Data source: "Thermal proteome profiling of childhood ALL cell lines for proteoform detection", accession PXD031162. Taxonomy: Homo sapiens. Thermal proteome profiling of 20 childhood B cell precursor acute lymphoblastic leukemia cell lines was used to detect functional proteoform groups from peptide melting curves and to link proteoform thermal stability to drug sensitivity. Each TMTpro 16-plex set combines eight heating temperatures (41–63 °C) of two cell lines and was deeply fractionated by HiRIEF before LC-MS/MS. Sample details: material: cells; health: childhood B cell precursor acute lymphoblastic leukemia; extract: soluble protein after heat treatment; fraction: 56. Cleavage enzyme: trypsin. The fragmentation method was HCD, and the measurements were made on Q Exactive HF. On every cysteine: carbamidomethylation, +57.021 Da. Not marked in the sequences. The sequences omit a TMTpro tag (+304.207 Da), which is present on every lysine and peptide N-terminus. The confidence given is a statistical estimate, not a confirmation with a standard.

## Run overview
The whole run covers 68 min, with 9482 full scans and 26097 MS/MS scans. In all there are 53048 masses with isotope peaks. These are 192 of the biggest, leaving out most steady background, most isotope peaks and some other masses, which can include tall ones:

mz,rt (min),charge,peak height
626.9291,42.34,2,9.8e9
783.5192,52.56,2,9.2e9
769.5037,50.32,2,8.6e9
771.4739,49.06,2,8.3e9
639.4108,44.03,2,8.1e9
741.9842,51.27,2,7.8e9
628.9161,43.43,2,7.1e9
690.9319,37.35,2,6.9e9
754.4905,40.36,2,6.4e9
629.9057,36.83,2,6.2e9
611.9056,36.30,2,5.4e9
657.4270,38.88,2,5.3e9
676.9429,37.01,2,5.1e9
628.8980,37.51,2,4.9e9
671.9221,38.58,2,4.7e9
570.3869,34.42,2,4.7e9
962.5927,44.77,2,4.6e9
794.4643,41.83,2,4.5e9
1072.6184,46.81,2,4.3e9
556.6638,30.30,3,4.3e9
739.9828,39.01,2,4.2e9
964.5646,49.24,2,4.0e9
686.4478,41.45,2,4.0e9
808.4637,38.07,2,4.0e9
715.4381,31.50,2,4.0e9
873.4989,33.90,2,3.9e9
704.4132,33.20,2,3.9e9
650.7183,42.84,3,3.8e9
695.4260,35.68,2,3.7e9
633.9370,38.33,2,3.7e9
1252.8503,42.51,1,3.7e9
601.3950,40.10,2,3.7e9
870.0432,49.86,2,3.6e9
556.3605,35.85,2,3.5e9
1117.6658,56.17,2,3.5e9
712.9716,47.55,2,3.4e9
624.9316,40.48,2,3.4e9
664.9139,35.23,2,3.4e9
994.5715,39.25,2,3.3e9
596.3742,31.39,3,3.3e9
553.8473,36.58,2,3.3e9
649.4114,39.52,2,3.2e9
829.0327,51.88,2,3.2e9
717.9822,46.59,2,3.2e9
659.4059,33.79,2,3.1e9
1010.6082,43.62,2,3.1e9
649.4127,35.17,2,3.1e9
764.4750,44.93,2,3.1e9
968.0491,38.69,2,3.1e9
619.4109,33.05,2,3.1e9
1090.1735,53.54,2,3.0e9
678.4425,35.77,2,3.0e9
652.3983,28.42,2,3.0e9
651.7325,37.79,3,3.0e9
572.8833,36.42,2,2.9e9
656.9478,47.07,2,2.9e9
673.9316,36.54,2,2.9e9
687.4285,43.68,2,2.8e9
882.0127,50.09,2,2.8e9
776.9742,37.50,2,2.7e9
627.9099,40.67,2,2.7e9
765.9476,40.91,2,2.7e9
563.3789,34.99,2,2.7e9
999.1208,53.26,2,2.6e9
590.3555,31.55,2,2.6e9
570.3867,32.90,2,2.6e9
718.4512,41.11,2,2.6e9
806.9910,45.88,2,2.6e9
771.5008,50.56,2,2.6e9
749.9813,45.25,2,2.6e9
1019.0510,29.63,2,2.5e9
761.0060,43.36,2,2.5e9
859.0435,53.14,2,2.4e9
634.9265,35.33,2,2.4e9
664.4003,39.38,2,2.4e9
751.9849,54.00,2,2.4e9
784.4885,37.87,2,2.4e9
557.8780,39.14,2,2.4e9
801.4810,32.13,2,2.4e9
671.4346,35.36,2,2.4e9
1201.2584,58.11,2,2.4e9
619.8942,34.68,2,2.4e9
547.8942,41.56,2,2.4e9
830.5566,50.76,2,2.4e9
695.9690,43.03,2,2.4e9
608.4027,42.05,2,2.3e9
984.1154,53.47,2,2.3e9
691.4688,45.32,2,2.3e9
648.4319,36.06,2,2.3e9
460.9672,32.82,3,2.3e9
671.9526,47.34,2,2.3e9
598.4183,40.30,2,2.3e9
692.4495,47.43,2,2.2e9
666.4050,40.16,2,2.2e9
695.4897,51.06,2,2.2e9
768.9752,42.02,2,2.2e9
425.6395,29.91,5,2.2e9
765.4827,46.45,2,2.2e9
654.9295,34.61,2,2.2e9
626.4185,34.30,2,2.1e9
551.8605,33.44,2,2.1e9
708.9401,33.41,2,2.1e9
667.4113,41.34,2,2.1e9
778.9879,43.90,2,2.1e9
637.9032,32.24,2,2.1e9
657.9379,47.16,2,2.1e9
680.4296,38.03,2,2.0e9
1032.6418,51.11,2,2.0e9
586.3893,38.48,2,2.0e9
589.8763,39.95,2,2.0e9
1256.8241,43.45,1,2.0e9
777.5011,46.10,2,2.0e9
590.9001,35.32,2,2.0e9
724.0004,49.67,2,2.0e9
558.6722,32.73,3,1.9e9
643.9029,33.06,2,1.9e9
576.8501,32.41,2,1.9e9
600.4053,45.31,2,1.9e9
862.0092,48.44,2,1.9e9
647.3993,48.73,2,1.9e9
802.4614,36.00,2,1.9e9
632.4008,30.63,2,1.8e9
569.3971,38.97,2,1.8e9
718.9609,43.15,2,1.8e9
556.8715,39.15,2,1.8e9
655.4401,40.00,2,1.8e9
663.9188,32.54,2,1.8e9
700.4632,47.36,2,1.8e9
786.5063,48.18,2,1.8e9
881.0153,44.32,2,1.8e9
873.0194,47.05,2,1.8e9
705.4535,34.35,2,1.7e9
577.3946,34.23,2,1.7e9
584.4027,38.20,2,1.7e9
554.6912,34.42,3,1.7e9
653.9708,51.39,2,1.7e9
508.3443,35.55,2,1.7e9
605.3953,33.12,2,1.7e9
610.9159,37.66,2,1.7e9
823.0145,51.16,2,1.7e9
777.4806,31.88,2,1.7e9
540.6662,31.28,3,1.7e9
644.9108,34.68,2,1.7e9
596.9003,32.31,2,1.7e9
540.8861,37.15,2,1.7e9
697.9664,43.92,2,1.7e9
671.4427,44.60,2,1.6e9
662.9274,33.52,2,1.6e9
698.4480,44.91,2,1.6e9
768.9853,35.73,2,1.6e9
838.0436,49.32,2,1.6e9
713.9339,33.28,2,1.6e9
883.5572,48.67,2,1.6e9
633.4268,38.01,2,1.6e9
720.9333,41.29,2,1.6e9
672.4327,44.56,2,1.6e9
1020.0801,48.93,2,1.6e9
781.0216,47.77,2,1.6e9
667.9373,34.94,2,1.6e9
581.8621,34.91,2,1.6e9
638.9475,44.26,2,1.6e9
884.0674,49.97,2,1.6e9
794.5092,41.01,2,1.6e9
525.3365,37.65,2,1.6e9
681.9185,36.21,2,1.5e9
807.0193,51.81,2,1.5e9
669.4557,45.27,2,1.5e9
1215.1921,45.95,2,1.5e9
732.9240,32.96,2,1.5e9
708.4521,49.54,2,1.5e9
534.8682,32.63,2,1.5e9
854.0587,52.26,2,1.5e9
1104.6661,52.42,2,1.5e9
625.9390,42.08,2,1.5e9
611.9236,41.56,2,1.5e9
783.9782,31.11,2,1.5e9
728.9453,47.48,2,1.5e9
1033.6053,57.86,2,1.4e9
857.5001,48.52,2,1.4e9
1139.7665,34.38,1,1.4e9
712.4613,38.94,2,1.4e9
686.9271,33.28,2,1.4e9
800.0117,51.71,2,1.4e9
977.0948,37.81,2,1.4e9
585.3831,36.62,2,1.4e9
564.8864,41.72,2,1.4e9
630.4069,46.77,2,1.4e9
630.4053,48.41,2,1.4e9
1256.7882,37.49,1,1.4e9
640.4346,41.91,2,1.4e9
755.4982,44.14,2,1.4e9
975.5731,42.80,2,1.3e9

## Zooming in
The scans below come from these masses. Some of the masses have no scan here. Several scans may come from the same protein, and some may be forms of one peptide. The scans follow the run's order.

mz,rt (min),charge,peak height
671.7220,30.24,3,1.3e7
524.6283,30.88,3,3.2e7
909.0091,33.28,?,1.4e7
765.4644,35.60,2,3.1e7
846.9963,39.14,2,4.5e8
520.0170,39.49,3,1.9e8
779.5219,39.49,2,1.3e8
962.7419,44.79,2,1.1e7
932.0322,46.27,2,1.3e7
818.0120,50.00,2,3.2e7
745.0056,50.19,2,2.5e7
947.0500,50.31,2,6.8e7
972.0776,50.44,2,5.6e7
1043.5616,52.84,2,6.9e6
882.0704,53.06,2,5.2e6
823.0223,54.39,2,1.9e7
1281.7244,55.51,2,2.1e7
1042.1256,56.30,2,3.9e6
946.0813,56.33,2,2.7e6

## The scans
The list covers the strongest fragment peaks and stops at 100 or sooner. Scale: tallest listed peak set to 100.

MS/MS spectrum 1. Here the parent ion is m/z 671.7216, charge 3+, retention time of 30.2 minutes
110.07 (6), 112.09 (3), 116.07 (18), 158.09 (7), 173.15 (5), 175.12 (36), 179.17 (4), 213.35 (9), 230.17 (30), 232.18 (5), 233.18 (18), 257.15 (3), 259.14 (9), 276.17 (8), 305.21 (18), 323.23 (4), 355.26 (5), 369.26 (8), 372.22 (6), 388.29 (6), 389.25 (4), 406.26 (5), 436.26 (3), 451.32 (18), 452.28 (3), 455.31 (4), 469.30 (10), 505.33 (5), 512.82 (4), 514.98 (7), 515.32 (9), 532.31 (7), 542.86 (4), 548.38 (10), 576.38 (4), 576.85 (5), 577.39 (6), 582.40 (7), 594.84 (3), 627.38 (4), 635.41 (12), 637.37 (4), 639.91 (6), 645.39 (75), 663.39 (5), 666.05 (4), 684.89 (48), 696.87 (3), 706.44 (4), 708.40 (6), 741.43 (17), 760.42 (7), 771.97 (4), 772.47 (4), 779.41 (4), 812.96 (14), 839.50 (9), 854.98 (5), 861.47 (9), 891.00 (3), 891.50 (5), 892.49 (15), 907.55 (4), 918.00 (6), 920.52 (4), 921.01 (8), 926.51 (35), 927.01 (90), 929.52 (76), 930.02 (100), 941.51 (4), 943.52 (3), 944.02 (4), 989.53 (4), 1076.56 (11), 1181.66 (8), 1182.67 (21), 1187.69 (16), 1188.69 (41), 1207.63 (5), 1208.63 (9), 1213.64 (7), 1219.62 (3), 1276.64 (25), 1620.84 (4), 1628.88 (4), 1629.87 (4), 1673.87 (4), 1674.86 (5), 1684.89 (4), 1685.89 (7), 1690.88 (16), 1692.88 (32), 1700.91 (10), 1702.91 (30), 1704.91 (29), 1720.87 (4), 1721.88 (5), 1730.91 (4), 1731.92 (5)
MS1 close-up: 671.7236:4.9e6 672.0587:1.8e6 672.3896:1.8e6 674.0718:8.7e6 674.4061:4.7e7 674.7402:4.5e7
Fragment annotation: y1 175.12 | y2 276.17 | y3 389.25 | y4 532.31 | y5 645.39 | y6 760.42 | y7 861.47 | y8 989.53 | y9 1076.56 | y10 1219.62 | y11 1276.64 | b1²⁺ 369.26 | b3²⁺ 469.30 | b4²⁺ 512.82 | b5²⁺ 576.85 | b6²⁺ 627.38 | b7²⁺ 684.89 | b8²⁺ 741.43 | b9²⁺ 812.96 | y1-NH3 158.09 | y2-NH3 259.14 | y3-NH3 372.22 | precursor-NH3³⁺ 666.05 | R-NH3 immonium 112.09 | whole tag 305.21
Top hit: KGE(+14.02)SQTDIE(+14.02)ITR (good)

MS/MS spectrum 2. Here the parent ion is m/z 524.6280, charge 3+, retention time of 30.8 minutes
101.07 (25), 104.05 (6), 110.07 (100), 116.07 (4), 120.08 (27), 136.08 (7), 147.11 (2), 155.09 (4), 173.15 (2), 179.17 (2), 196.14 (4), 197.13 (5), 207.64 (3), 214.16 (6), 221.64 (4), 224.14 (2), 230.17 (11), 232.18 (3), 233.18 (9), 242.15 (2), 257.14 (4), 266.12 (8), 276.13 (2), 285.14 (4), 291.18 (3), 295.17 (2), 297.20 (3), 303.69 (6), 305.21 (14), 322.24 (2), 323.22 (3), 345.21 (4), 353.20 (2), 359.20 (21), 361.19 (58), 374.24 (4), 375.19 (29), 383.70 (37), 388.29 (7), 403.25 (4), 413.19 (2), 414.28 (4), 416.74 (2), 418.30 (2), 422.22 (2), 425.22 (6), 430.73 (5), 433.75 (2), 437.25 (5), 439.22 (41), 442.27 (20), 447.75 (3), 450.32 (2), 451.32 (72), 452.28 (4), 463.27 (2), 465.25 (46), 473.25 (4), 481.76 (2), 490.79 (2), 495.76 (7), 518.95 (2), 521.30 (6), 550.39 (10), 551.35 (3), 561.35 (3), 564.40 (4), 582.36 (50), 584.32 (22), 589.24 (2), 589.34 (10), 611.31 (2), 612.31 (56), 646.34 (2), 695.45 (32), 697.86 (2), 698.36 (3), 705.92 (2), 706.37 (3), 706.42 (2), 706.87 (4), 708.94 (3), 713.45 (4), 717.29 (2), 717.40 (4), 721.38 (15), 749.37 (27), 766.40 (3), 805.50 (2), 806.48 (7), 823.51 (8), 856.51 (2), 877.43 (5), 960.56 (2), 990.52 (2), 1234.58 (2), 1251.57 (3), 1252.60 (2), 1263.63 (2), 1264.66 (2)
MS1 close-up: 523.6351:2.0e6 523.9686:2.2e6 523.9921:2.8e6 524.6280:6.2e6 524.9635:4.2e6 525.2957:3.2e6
Fragment annotation: y1 451.32 | y2 582.36 | y3 695.45 | y4 823.51 | y5 960.56 | b1 465.25 | b2 612.31 | b3 749.37 | b3²⁺ 375.19 | b4 877.43 | b4²⁺ 439.22 | b5 990.52 | b5²⁺ 495.76 | y4-H2O 805.50 | y4-NH3 806.48 | a1 437.25 | a2 584.32 | a3 721.38 | precursor-NH3³⁺ 518.95 | int(QL-CO) 214.16 | int(QL) 242.15 | int(FH-CO) 257.14 | int(HQ) 266.12 | int(FH) 285.14 | int(FHQ) 413.19 | Q immonium 101.07 | M immonium 104.05 | H immonium 110.07 | F immonium 120.08 | whole tag 305.21
Top hit: CFHQLMK (firm)

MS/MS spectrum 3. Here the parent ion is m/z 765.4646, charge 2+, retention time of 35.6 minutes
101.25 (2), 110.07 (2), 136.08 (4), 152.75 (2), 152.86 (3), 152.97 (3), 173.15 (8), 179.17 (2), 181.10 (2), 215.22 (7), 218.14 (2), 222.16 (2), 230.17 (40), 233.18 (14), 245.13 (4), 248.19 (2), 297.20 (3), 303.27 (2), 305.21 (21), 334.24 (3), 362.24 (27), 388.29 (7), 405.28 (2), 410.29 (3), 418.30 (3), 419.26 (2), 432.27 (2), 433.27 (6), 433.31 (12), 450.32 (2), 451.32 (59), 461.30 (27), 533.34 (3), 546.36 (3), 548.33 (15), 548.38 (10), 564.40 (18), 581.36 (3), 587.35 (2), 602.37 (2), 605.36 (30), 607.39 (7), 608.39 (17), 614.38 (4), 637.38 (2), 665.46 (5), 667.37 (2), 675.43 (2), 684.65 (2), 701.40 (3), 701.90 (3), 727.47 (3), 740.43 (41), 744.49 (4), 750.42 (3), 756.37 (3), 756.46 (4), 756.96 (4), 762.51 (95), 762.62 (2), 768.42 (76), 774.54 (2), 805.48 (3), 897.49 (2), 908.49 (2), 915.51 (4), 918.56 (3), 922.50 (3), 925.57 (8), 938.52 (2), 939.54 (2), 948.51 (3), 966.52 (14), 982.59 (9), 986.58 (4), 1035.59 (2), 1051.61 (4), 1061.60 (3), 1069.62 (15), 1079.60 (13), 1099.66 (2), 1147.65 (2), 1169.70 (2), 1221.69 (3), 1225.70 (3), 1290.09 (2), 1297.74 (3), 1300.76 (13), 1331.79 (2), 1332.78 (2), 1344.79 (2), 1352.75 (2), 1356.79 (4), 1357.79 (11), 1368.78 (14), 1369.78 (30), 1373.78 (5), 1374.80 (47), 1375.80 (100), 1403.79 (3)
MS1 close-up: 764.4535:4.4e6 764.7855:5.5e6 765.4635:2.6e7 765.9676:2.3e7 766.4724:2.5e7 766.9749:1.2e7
Fragment annotation: y1 451.32 | y2 564.40 | y3 665.46 | y4 762.51 | y5 925.57 | y6 982.59 | y7 1069.62 | b1 362.24 | b2 461.30 | b3 548.33 | b4 605.36 | b5 768.42 | b7 966.52 | b8 1079.60 | y4-H2O 744.49 | y7-H2O 1051.61 | b4-H2O 587.35 | b7-H2O 948.51 | b8-H2O 1061.60 | a1 334.24 | a2 433.31 | a5 740.43 | a7 938.52 | precursor-H2O²⁺ 756.46 | Y immonium 136.08 | whole tag 305.21 | precursor-H2O²⁺ M+1 756.96
Top hit: GVSGYPTLK (firm)

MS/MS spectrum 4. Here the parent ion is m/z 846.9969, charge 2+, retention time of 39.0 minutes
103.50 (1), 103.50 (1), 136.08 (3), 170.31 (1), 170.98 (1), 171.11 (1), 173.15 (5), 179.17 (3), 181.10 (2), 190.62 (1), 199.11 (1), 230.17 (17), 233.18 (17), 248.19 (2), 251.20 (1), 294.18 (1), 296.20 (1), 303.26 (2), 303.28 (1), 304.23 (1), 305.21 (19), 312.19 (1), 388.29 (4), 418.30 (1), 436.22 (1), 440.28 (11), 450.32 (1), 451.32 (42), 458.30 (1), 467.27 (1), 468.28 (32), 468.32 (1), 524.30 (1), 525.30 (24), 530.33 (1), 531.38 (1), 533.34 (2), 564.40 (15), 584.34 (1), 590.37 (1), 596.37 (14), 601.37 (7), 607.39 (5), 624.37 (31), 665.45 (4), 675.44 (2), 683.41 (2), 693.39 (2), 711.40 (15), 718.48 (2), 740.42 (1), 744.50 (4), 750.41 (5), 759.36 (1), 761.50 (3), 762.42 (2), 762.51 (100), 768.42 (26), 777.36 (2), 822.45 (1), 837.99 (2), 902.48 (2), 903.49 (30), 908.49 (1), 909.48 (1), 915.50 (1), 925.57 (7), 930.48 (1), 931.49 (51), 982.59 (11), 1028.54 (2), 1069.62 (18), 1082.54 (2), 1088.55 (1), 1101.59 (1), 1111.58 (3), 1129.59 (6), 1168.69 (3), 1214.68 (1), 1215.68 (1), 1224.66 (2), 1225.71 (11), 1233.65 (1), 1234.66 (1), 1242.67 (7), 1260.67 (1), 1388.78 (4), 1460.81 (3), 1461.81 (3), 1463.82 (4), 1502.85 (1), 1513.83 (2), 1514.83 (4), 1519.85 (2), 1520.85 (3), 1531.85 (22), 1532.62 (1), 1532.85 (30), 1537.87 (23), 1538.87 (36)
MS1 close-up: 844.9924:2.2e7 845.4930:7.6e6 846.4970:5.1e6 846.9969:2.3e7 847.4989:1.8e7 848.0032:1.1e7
Compared with scan 3, this peptide measures about 163.06 Da heavier. Shared peaks include scan 3's y1, y2, y3, y4, y5, y6 and y7. Moved by the same mass: scan 3's b1 to 525.30 (b2 here), b2 to 624.37 (b3 here), b3 to 711.40 (b4 here), b4 to 768.42 (b5 here), b5 to 931.49 (b6 here).
Fragment annotation: y1 451.32 | y2 564.40 | y3 665.45 | y4 762.51 | y5 925.57 | y6 982.59 | y7 1069.62 | y8 1168.69 | y9 1225.71 | b1 468.28 | b2 525.30 | b3 624.37 | b4 711.40 | b5 768.42 | b6 931.49 | b7 1028.54 | b8 1129.59 | b9 1242.67 | y4-H2O 744.50 | b4-H2O 693.39 | b5-H2O 750.41 | b8-H2O 1111.58 | b9-H2O 1224.66 | a1 440.28 | a3 596.37 | a4 683.41 | a5 740.42 | a6 903.49 | a8 1101.59 | a9 1214.68 | precursor-H2O²⁺ 837.99 | int(PT-CO) 171.11 | int(PT-H2O) 181.10 | int(PT) 199.11 | int(PTL-H2O) 294.18 | int(PTL) 312.19 | Y immonium 136.08 | whole tag 305.21 | a9 M+1 1215.68
Top hit: YGVSGYPTLK (firm)

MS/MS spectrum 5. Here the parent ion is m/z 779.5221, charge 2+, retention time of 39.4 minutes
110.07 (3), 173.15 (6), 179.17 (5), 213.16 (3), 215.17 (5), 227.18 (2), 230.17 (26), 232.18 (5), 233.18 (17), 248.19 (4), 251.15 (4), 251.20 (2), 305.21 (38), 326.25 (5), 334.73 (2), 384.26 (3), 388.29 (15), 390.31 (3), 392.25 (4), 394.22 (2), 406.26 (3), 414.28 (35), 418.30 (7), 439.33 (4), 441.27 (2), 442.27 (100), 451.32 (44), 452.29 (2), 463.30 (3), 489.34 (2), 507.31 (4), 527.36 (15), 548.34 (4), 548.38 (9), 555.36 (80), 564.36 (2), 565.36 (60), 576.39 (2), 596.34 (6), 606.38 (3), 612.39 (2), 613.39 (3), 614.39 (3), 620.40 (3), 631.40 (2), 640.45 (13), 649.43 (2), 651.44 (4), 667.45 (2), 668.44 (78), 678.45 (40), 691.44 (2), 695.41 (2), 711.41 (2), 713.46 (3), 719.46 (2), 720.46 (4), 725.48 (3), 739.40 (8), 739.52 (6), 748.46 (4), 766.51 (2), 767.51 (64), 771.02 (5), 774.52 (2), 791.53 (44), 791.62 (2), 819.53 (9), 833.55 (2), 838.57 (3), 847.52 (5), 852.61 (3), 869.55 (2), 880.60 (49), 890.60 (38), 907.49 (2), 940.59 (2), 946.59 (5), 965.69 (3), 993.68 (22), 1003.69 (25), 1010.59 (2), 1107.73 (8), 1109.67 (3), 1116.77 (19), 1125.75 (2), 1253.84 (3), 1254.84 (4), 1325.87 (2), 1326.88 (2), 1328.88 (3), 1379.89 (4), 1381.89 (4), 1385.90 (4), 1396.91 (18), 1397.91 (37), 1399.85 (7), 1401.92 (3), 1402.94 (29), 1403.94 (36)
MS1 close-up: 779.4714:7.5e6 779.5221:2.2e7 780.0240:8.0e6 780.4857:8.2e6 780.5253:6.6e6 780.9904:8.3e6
Fragment annotation: y1 451.32 | y2 565.36 | y3 678.45 | y4 791.53 | y5 890.60 | y6 1003.69 | y7 1116.77 | b1 442.27 | b2 555.36 | b3 668.44 | b4 767.51 | b4²⁺ 384.26 | b5 880.60 | b6 993.68 | b7 1107.73 | y2-NH3 548.34 | a1 414.28 | a2 527.36 | a3 640.45 | a4 739.52 | a5 852.61 | a6 965.69 | precursor-NH3²⁺ 771.02 | int(IV) 213.16 | int(LI) 227.18 | int(LIV) 326.25 | int(LIVL) 439.33 | H immonium 110.07 | whole tag 305.21
Top hit: HLIVLINK (firm)

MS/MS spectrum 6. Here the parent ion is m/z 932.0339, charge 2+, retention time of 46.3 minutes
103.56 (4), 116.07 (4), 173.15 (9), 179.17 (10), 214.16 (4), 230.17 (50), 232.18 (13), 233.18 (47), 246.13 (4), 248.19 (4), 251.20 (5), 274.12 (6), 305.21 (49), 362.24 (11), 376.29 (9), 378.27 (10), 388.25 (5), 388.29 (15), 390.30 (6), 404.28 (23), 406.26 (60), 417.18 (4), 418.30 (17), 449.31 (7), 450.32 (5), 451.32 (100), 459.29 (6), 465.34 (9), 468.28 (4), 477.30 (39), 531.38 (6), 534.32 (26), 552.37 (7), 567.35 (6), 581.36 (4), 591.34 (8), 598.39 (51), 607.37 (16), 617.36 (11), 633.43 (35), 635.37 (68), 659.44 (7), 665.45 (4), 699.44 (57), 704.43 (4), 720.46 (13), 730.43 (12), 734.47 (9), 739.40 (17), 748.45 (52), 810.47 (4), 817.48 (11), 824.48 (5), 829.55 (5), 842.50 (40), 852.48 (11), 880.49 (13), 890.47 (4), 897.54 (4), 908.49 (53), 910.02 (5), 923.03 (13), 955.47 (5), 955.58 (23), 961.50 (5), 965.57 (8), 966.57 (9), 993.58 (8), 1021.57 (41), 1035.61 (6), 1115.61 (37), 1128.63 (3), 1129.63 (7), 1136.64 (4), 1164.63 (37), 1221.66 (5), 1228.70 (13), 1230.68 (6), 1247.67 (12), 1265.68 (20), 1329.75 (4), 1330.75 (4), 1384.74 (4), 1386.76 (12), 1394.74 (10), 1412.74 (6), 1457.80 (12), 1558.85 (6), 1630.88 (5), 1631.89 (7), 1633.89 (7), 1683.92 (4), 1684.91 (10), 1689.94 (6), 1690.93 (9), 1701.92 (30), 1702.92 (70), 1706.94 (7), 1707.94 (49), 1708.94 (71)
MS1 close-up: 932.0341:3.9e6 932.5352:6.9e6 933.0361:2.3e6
Fragment annotation: y1 451.32 | y2 598.39 | y3 699.44 | y4 842.50 | y5 955.58 | y6 1115.61 | y7 1228.70 | y8 1329.75 | y9 1386.76 | y10 1457.80 | b1 406.26 | b2 477.30 | b3 534.32 | b4 635.37 | b5 748.45 | b6 908.49 | b7 1021.57 | b8 1164.63 | b9 1265.68 | b10 1412.74 | y2-NH3 581.36 | y4-H2O 824.48 | b2-H2O 459.29 | b4-H2O 617.36 | b6-H2O 890.47 | b9-H2O 1247.67 | b10-H2O 1394.74 | a1 378.27 | a2 449.31 | a4 607.37 | a5 720.46 | a6 880.49 | a7 993.58 | a8 1136.64 | precursor-H2O²⁺ 923.03 | int(IC-CO) 246.13 | int(IC) 274.12 | int(CLE(+14.02)) 417.18 | whole tag 305.21 | y8 M+1 1330.75
Top hit: TAGTICLE(+14.02)TFK (good)

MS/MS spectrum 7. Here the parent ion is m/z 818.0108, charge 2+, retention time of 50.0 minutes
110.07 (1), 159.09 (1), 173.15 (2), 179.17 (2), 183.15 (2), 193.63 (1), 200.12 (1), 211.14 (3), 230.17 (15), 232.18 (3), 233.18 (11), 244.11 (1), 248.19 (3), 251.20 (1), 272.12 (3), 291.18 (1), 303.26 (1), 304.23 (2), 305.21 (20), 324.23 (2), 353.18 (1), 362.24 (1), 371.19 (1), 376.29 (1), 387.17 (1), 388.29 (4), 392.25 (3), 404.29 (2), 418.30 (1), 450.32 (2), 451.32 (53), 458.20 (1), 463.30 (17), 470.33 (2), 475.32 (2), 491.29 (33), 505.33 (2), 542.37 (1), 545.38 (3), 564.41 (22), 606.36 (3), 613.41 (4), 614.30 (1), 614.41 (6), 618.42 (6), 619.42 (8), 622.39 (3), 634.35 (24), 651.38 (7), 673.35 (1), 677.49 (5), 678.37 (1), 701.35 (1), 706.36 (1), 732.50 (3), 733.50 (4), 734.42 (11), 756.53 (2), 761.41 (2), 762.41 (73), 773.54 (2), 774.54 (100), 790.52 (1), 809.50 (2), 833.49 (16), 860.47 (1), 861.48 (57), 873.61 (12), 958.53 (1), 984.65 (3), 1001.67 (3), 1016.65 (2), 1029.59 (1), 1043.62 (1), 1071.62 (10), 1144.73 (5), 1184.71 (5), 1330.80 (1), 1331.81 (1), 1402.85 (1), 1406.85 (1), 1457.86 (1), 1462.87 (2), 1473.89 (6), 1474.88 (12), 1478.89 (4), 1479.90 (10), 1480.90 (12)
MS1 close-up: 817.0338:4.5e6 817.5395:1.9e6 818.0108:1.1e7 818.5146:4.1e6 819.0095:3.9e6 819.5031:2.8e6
Fragment annotation: y1 451.32 | y2 564.41 | y3 677.49 | y4 774.54 | y5 873.61 | y6 1001.67 | y7 1144.73 | b1 491.29 | b2 634.35 | b3 762.41 | b4 861.48 | b5 958.53 | b6 1071.62 | b7 1184.71 | y4-H2O 756.53 | y6-NH3 984.65 | a1 463.30 | a2 606.36 | a3 734.42 | a4 833.49 | a6 1043.62 | precursor-NH3²⁺ 809.50 | int(PL-CO) 183.15 | int(PL) 211.14 | int(E(+14.02)Q) 272.12 | int(PLI) 324.23 | int(E(+14.02)QV-H2O) 353.18 | int(E(+14.02)QV) 371.19 | W immonium 159.09 | whole tag 305.21
Top hit: WE(+14.02)QVPLIK (good)

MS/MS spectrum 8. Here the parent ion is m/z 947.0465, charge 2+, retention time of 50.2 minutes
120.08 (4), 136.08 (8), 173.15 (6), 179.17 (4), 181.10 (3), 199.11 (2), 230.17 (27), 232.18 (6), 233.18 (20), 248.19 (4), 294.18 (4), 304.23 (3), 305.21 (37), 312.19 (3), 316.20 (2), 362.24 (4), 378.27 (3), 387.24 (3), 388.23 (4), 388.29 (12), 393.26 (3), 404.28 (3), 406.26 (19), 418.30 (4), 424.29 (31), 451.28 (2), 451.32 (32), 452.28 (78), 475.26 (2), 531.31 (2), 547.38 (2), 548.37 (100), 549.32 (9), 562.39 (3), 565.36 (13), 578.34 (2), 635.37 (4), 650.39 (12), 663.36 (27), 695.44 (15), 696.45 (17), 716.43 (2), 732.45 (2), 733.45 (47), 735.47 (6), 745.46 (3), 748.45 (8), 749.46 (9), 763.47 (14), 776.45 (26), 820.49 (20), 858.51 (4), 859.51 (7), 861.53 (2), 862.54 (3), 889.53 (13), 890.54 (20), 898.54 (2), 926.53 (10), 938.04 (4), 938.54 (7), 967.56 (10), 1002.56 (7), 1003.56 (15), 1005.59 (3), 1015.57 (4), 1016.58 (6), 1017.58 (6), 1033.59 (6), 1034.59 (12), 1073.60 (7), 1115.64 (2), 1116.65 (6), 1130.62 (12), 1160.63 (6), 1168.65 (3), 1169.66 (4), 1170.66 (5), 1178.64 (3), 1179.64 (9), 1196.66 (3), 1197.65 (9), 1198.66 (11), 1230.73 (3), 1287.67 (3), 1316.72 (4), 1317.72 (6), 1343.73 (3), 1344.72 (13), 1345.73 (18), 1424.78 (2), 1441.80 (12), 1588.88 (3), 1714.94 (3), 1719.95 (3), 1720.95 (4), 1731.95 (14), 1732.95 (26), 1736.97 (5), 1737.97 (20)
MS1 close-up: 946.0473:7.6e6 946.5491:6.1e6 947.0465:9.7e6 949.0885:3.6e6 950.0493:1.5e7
Fragment annotation: y1 451.32 | y2 565.36 | y4 733.45 | y5 820.49 | y6 967.56 | y7 1130.62 | y10 1441.80 | b1 452.28 | b3 650.39 | b4 763.47 | b5 926.53 | b6 1073.60 | b7 1160.63 | y4-NH3 716.43 | b4-H2O 745.46 | a1 424.29 | a4 735.47 | a5 898.54 | precursor-H2O²⁺ 938.04 | precursor-NH3²⁺ 938.54 | int(PTI-H2O) 294.18 | int(PTI) 312.19 | int(PTIY) 475.26 | F immonium 120.08 | Y immonium 136.08 | whole tag 305.21
Top hit: FPTIYFSPANK (firm)

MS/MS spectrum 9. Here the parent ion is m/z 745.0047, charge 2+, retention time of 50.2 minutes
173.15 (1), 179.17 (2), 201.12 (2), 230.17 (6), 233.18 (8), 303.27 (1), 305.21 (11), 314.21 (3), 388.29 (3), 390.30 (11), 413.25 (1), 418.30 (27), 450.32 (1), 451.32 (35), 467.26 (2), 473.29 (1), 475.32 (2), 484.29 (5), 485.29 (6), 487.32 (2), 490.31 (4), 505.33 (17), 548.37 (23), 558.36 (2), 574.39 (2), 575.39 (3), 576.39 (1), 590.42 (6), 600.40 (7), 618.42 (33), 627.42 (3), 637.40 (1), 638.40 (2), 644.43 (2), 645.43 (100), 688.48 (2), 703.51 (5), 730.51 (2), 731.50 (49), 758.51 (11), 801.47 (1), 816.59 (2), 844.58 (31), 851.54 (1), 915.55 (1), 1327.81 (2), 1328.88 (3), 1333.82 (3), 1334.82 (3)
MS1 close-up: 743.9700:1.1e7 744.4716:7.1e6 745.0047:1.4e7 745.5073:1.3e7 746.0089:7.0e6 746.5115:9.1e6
Fragment annotation: y1 451.32 | y2 548.37 | y3 645.43 | y4 758.51 | b1 418.30 | b2 505.33 | b3 618.42 | b4 731.50 | b5 844.58 | y3-H2O 627.42 | b2-H2O 487.32 | b3-H2O 600.40 | a1 390.30 | a3 590.42 | a4 703.51 | a5 816.59 | int(SL) 201.12 | int(SLI) 314.21 | whole tag 305.21
Top hit: ISLIIPPK (firm)

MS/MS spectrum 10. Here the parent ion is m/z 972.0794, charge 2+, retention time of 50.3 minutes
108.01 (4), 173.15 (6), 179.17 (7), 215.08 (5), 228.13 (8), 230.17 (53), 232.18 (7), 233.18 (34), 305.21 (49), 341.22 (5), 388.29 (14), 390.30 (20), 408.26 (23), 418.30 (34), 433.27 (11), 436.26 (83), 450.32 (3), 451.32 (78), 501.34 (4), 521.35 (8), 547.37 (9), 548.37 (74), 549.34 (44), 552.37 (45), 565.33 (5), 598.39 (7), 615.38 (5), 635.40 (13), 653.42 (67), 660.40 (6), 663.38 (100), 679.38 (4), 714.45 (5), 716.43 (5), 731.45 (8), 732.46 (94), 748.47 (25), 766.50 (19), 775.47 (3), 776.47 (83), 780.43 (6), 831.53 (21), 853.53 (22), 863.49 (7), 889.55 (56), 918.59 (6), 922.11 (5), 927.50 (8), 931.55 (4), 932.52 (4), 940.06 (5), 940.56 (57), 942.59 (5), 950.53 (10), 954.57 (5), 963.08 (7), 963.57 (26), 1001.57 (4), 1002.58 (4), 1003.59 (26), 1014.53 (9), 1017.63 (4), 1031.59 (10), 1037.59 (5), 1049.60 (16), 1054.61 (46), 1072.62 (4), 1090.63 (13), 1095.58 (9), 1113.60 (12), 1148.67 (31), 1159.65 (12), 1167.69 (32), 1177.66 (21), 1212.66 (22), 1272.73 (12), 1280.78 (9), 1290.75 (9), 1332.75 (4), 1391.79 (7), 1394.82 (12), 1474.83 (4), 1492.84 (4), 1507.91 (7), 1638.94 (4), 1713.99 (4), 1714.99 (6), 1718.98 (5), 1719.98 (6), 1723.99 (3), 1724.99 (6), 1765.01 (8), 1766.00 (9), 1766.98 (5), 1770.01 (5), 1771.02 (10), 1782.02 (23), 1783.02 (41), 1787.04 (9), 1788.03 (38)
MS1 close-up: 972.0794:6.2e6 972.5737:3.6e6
Fragment annotation: y1 451.32 | y2 552.37 | y3 653.42 | y4 766.50 | y5 853.53 | y6 940.56 | y7 1054.61 | y8 1167.69 | y9 1280.78 | y10 1394.82 | y11 1507.91 | b1 436.26 | b2 549.34 | b3 663.38 | b4 776.47 | b5 889.55 | b6 1003.59 | b7 1090.63 | b8 1177.66 | b9 1290.75 | b10 1391.79 | b11 1492.84 | y7-NH3 1037.59 | b7-H2O 1072.62 | b8-H2O 1159.65 | b9-H2O 1272.73 | b11-H2O 1474.83 | a1 408.26 | a2 521.35 | a4 748.47 | precursor-H2O²⁺ 963.08 | precursor-NH3²⁺ 963.57 | int(LN) 228.13 | int(LNI) 341.22 | whole tag 305.21
Top hit: MLNIINSSITTK (firm)

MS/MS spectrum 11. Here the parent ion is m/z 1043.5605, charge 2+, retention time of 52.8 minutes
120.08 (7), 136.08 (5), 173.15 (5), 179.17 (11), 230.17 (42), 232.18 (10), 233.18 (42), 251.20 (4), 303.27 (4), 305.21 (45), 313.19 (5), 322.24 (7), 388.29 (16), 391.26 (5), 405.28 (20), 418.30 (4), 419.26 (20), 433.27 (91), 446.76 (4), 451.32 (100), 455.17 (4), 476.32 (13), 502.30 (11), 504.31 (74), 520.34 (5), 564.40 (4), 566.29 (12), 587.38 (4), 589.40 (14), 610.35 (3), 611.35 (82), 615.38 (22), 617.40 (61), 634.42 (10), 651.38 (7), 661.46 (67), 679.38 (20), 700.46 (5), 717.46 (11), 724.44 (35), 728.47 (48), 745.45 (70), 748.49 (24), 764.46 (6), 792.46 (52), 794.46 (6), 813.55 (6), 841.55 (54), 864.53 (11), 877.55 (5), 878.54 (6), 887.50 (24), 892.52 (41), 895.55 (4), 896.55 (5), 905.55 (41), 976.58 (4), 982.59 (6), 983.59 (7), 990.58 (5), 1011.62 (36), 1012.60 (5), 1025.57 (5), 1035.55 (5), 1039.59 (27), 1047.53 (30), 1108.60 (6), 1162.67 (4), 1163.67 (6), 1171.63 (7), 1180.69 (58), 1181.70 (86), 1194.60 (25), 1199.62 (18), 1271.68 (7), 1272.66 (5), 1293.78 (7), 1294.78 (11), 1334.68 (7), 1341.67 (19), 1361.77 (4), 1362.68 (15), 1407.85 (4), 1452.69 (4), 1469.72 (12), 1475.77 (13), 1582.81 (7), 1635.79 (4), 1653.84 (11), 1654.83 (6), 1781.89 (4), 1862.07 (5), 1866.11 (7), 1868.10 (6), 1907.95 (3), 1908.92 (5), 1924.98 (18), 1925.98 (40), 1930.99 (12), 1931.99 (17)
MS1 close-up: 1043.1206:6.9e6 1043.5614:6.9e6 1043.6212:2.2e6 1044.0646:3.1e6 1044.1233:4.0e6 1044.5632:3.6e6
Fragment annotation: y1 451.32 | y2 611.35 | y3 724.44 | y4 887.50 | y5 1047.53 | y6 1194.60 | y7 1341.67 | y8 1469.72 | y9 1582.81 | y10 1653.84 | b1 433.27 | b2 504.31 | b3 617.40 | b4 745.45 | b5 892.52 | b6 1039.59 | b7 1199.62 | b8 1362.68 | b9 1475.77 | b10 1635.79 | y8-NH3 1452.69 | a1 405.28 | a2 476.32 | a3 589.40 | a4 717.46 | a5 864.53 | a7 1171.63 | int(ALQ) 313.19 | int(FFC) 455.17 | F immonium 120.08 | Y immonium 136.08 | whole tag 305.21
Top hit: QALQFFCYICK (firm)

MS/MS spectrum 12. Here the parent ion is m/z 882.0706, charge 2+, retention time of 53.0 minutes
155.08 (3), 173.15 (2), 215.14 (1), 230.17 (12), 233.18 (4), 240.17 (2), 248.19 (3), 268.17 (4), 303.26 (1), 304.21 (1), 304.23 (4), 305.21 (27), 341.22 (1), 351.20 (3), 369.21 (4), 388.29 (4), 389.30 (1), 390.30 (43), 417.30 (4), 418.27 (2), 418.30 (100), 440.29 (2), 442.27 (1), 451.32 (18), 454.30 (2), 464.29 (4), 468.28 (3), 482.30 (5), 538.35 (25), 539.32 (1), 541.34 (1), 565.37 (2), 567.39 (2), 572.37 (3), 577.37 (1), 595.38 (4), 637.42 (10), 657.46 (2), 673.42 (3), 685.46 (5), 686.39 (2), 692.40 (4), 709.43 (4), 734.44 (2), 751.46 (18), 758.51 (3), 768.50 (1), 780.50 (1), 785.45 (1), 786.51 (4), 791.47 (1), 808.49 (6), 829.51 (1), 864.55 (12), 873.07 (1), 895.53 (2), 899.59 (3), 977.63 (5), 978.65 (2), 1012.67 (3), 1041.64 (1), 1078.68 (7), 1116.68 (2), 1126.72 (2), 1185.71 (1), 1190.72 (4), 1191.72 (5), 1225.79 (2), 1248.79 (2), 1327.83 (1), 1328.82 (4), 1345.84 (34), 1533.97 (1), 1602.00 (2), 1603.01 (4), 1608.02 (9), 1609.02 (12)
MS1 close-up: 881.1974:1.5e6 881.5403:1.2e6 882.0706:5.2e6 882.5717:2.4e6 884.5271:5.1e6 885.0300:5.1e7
Fragment annotation: y1 451.32 | y2 538.35 | y3 637.42 | y4 751.46 | y5 864.55 | y6 977.63 | y7 1078.68 | y9 1248.79 | y10 1345.84 | y10²⁺ 673.42 | b1 418.30 | b3 572.37 | b4 685.46 | b5 786.51 | b6 899.59 | b7 1012.67 | b8 1126.72 | b9 1225.79 | y4-NH3 734.44 | y10-H2O 1327.83 | y10-NH3 1328.82 | b5-H2O 768.50 | a1 390.30 | a4 657.46 | a5 758.51 | precursor-H2O²⁺ 873.07 | int(PG) 155.08 | int(IT) 215.14 | int(PGI) 268.17 | int(LLN) 341.22 | int(PGIT) 369.21 | int(LLNV) 440.29 | int(TLLN) 442.27 | int(PGITL) 482.30 | int(PGITLL) 595.38 | whole tag 305.21
Top hit: IPGITLLNVSK (firm)

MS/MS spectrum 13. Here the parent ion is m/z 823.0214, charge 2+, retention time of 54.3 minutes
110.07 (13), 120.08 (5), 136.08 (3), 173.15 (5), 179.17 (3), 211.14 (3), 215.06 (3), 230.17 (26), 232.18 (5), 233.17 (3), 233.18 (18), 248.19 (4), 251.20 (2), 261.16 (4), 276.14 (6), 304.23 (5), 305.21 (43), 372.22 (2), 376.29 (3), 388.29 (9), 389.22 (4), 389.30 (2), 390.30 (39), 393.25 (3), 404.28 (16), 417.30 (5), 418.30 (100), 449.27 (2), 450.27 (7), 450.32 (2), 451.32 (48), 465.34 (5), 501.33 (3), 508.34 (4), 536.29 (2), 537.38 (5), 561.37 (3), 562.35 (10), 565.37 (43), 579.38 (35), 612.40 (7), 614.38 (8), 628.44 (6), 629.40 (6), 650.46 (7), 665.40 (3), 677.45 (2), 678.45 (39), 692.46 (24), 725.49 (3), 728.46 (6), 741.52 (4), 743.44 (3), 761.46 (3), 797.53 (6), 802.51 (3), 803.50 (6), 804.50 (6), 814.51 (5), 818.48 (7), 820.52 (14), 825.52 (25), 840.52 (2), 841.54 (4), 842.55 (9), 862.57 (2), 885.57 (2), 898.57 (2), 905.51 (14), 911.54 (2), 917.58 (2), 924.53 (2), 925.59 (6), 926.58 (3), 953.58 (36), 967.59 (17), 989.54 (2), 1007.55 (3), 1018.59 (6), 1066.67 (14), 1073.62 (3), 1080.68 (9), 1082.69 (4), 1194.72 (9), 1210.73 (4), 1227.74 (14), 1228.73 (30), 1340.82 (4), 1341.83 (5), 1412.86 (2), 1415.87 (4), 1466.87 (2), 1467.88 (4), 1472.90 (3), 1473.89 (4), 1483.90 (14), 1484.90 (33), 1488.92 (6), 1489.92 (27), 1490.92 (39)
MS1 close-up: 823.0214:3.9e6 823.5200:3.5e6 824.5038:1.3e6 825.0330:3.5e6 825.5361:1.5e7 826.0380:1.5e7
Fragment annotation: y1 451.32 | y2 579.38 | y3 692.46 | y4 820.52 | y5 967.59 | y6 1080.68 | y7 1227.74 | b1 418.30 | b2 565.37 | b3 678.45 | b4 825.52 | b5 953.58 | b6 1066.67 | b7 1194.72 | y2-H2O 561.37 | y2-NH3 562.35 | y4-H2O 802.51 | y4-NH3 803.50 | y7-NH3 1210.73 | a1 390.30 | a2 537.38 | a3 650.46 | a4 797.53 | a5 925.59 | precursor-NH3²⁺ 814.51 | int(FL-CO) 233.17 | int(FL) 261.16 | int(FQ) 276.14 | int(LFQ) 389.22 | int(FLFQ) 536.29 | F immonium 120.08 | whole tag 305.21 | y4-NH3 M+1 804.50
Top hit: LFLFQIQK (firm)

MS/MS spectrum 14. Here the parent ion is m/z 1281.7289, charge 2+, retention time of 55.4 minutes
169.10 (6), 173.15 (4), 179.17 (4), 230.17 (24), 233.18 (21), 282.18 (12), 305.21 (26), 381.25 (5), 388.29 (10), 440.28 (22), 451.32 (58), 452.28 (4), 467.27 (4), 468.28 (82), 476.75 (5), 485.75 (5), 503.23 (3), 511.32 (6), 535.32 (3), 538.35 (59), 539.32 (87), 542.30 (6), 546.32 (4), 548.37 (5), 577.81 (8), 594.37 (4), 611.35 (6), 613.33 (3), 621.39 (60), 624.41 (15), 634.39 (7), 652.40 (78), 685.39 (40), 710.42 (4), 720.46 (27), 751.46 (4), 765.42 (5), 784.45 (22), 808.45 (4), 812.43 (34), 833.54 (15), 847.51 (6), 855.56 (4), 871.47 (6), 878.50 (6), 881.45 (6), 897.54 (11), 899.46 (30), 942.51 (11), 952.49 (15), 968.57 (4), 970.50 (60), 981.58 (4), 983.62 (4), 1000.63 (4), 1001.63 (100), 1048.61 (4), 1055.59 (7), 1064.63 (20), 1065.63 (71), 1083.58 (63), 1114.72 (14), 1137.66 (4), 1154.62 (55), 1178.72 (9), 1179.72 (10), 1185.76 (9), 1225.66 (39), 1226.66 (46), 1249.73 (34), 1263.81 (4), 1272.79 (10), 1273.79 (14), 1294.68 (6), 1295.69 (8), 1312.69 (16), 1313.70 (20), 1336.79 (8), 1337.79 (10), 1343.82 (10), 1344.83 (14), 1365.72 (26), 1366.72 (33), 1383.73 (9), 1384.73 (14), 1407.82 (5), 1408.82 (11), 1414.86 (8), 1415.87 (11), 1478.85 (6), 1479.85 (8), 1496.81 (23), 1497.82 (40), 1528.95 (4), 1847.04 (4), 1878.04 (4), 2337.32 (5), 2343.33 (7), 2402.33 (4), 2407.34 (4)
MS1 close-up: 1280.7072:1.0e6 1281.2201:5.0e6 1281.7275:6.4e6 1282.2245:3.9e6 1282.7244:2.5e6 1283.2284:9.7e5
Fragment annotation: y1 451.32 | y2 538.35 | y3 685.39 | y4 784.45 | y5 897.54 | y6 968.57 | y7 1065.63 | y8 1178.72 | y10 1336.79 | y11 1407.82 | y12 1478.85 | b1 468.28 | b2 539.32 | b3 652.40 | b4 812.43 | b5 899.46 | b6 970.50 | b7 1083.58 | b8 1154.62 | b9 1225.66 | b10 1312.69 | b11 1383.73 | b12 1496.81 | y3-CH4SO 621.39 | y4-CH4SO 720.46 | y5-CH4SO 833.54 | y7-CH4SO 1001.63 | y7-NH3 1048.61 | y8-CH4SO 1114.72 | y9-CH4SO 1185.76 | y10-CH4SO 1272.79 | y11-CH4SO 1343.82 | y12-CH4SO 1414.86 | b3-H2O 634.39 | b5-H2O 881.45 | b6-H2O 952.49 | b10-H2O 1294.68 | b11-H2O 1365.72 | a1 440.28 | a2 511.32 | a3 624.41 | a5 871.47 | a6 942.51 | a7 1055.59 | int(PA) 169.10 | int(ALP) 282.18 | int(PALV) 381.25 | whole tag 305.21 | y8 M+1 1179.72 | b9 M+1 1226.66 | y10-CH4SO M+1 1273.79 | b10-H2O M+1 1295.69 | b10 M+1 1313.70 | y10 M+1 1337.79 | y11-CH4SO M+1 1344.83 | b11-H2O M+1 1366.72 | b11 M+1 1384.73 | y11 M+1 1408.82 | y12-CH4SO M+1 1415.87 | y12 M+1 1479.85 | b12 M+1 1497.82
Top hit: YAICSALAASALPALVM(+15.99)SK with an M+1 precursor (firm)

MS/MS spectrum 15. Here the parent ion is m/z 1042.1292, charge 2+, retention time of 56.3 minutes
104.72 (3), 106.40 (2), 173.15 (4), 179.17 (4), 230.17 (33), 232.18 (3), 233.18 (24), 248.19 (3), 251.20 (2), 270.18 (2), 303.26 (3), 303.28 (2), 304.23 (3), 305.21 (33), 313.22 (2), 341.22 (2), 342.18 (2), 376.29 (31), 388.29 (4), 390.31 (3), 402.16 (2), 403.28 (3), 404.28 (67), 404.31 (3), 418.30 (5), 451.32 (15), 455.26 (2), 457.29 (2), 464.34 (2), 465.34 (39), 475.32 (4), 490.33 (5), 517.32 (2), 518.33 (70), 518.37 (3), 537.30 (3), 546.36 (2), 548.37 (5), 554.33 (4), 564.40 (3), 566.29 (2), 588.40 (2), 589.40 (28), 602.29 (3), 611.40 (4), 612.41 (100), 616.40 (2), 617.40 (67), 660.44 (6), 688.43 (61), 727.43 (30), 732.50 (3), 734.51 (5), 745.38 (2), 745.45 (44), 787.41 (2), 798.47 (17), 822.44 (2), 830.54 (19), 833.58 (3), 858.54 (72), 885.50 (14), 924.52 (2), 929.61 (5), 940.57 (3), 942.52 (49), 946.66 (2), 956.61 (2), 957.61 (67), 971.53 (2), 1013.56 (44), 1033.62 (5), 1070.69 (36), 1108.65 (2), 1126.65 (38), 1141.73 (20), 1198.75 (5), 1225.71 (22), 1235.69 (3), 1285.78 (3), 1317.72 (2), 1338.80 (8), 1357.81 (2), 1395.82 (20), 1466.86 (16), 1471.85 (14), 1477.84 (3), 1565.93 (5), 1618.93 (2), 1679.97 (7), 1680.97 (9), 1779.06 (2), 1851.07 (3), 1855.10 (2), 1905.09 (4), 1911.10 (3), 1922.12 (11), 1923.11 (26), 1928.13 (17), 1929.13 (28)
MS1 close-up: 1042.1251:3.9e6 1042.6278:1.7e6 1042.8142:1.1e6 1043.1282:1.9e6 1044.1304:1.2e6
Fragment annotation: no ion series assigned
Top hit: no reliable match

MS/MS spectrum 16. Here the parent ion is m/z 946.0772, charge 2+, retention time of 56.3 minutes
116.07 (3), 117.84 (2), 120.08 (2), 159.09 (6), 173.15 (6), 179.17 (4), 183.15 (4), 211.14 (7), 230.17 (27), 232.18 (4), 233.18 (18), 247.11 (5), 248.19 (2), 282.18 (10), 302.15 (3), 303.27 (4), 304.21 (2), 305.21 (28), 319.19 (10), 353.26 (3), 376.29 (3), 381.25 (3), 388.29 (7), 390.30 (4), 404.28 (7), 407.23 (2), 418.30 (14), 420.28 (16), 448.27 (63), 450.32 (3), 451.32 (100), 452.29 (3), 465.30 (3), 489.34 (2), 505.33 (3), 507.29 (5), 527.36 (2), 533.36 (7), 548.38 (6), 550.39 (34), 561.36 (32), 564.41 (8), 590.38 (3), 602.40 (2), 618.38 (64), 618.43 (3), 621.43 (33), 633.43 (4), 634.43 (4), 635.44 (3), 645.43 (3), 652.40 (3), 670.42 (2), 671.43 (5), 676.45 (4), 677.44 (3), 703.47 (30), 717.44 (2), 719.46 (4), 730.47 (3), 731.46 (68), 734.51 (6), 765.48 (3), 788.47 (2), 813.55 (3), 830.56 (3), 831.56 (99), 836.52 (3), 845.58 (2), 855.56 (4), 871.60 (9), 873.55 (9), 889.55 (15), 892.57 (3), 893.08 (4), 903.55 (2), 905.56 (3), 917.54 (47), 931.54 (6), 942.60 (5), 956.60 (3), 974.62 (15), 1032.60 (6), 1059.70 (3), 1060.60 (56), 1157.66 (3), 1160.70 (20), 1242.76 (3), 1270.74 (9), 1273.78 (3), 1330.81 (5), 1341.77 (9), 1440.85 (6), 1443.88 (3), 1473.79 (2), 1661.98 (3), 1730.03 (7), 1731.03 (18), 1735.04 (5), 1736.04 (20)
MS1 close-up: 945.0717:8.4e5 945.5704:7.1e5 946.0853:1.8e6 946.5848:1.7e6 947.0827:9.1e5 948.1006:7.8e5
Fragment annotation: y1 451.32 | y2 550.39 | y3 621.43 | y4 734.51 | y5 831.56 | y6 974.62 | y7 1160.70 | y8 1273.78 | y9 1330.81 | y10 1443.88 | b1 448.27 | b2 561.36 | b3 618.38 | b4 731.46 | b5 917.54 | b6 1060.60 | b7 1157.66 | b8 1270.74 | b9 1341.77 | b10 1440.85 | y6-H2O 956.60 | a1 420.28 | a2 533.36 | a3 590.38 | a4 703.47 | a5 889.55 | a6 1032.60 | int(PL-CO) 183.15 | int(PL) 211.14 | int(PLA) 282.18 | int(PLAV) 381.25 | W immonium 159.09 | whole tag 305.21
Top hit: E(+14.02)LGIWE(+14.02)PLAVK (good)

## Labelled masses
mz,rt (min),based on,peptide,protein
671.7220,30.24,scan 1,KGE(+14.02)SQTDIE(+14.02)ITR,CCT3
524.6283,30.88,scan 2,CFHQLMK,DTYMK
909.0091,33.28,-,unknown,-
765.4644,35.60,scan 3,GVSGYPTLK,PDIA3
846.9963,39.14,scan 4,YGVSGYPTLK,PDIA3
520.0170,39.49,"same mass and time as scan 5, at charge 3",HLIVLINK,GSPT2 (or a close relative)
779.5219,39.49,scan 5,HLIVLINK,GSPT2 (or a close relative)
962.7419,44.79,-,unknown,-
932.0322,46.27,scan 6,TAGTICLE(+14.02)TFK,GSPT2 (or a close relative)
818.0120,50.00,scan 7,WE(+14.02)QVPLIK,DTYMK
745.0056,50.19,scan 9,ISLIIPPK,ETF1
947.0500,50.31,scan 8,FPTIYFSPANK,PDIA3
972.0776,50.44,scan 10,MLNIINSSITTK,CCT3
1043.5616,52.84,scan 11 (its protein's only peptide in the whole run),QALQFFCYICK,CIZ1 (rests on one peptide)
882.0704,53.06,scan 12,IPGITLLNVSK,RPL4
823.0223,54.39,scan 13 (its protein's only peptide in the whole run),LFLFQIQK,ZFTRAF1 (rests on one peptide)
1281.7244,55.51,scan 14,YAICSALAASALPALVM(+15.99)SK with an M+1 precursor,RPL4
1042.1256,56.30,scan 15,unknown,-
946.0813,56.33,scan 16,E(+14.02)LGIWE(+14.02)PLAVK,CCT3

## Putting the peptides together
- Scans 1, 10 and 16: 3 peptides of T-complex protein 1 subunit gamma (CCT3, P49368). These scans cover residues 152-163, 249-260 and 492-502 of its 545 residues.
- Scans 2 and 7: 2 peptides of Thymidylate kinase (DTYMK, P23919). These scans cover residues 77-84 and 163-169 of its 212 residues.
- Scans 3, 4 and 8: 3 peptides of Protein disulfide-isomerase A3 (PDIA3, P30101). These scans cover residues 95-104 and 450-460 of its 505 residues.
- Scans 5 and 6: 2 peptides of Eukaryotic peptide chain release factor GTP-binding subunit ERF3B (GSPT2, Q8IYD1). These scans cover residues 343-350 and 588-598 of its 628 residues. Each could also come from a close relative.
- Scans 12 and 14: 2 peptides of Large ribosomal subunit protein uL4 (RPL4, P36578). These scans cover residues 122-140 and 224-234 of its 427 residues.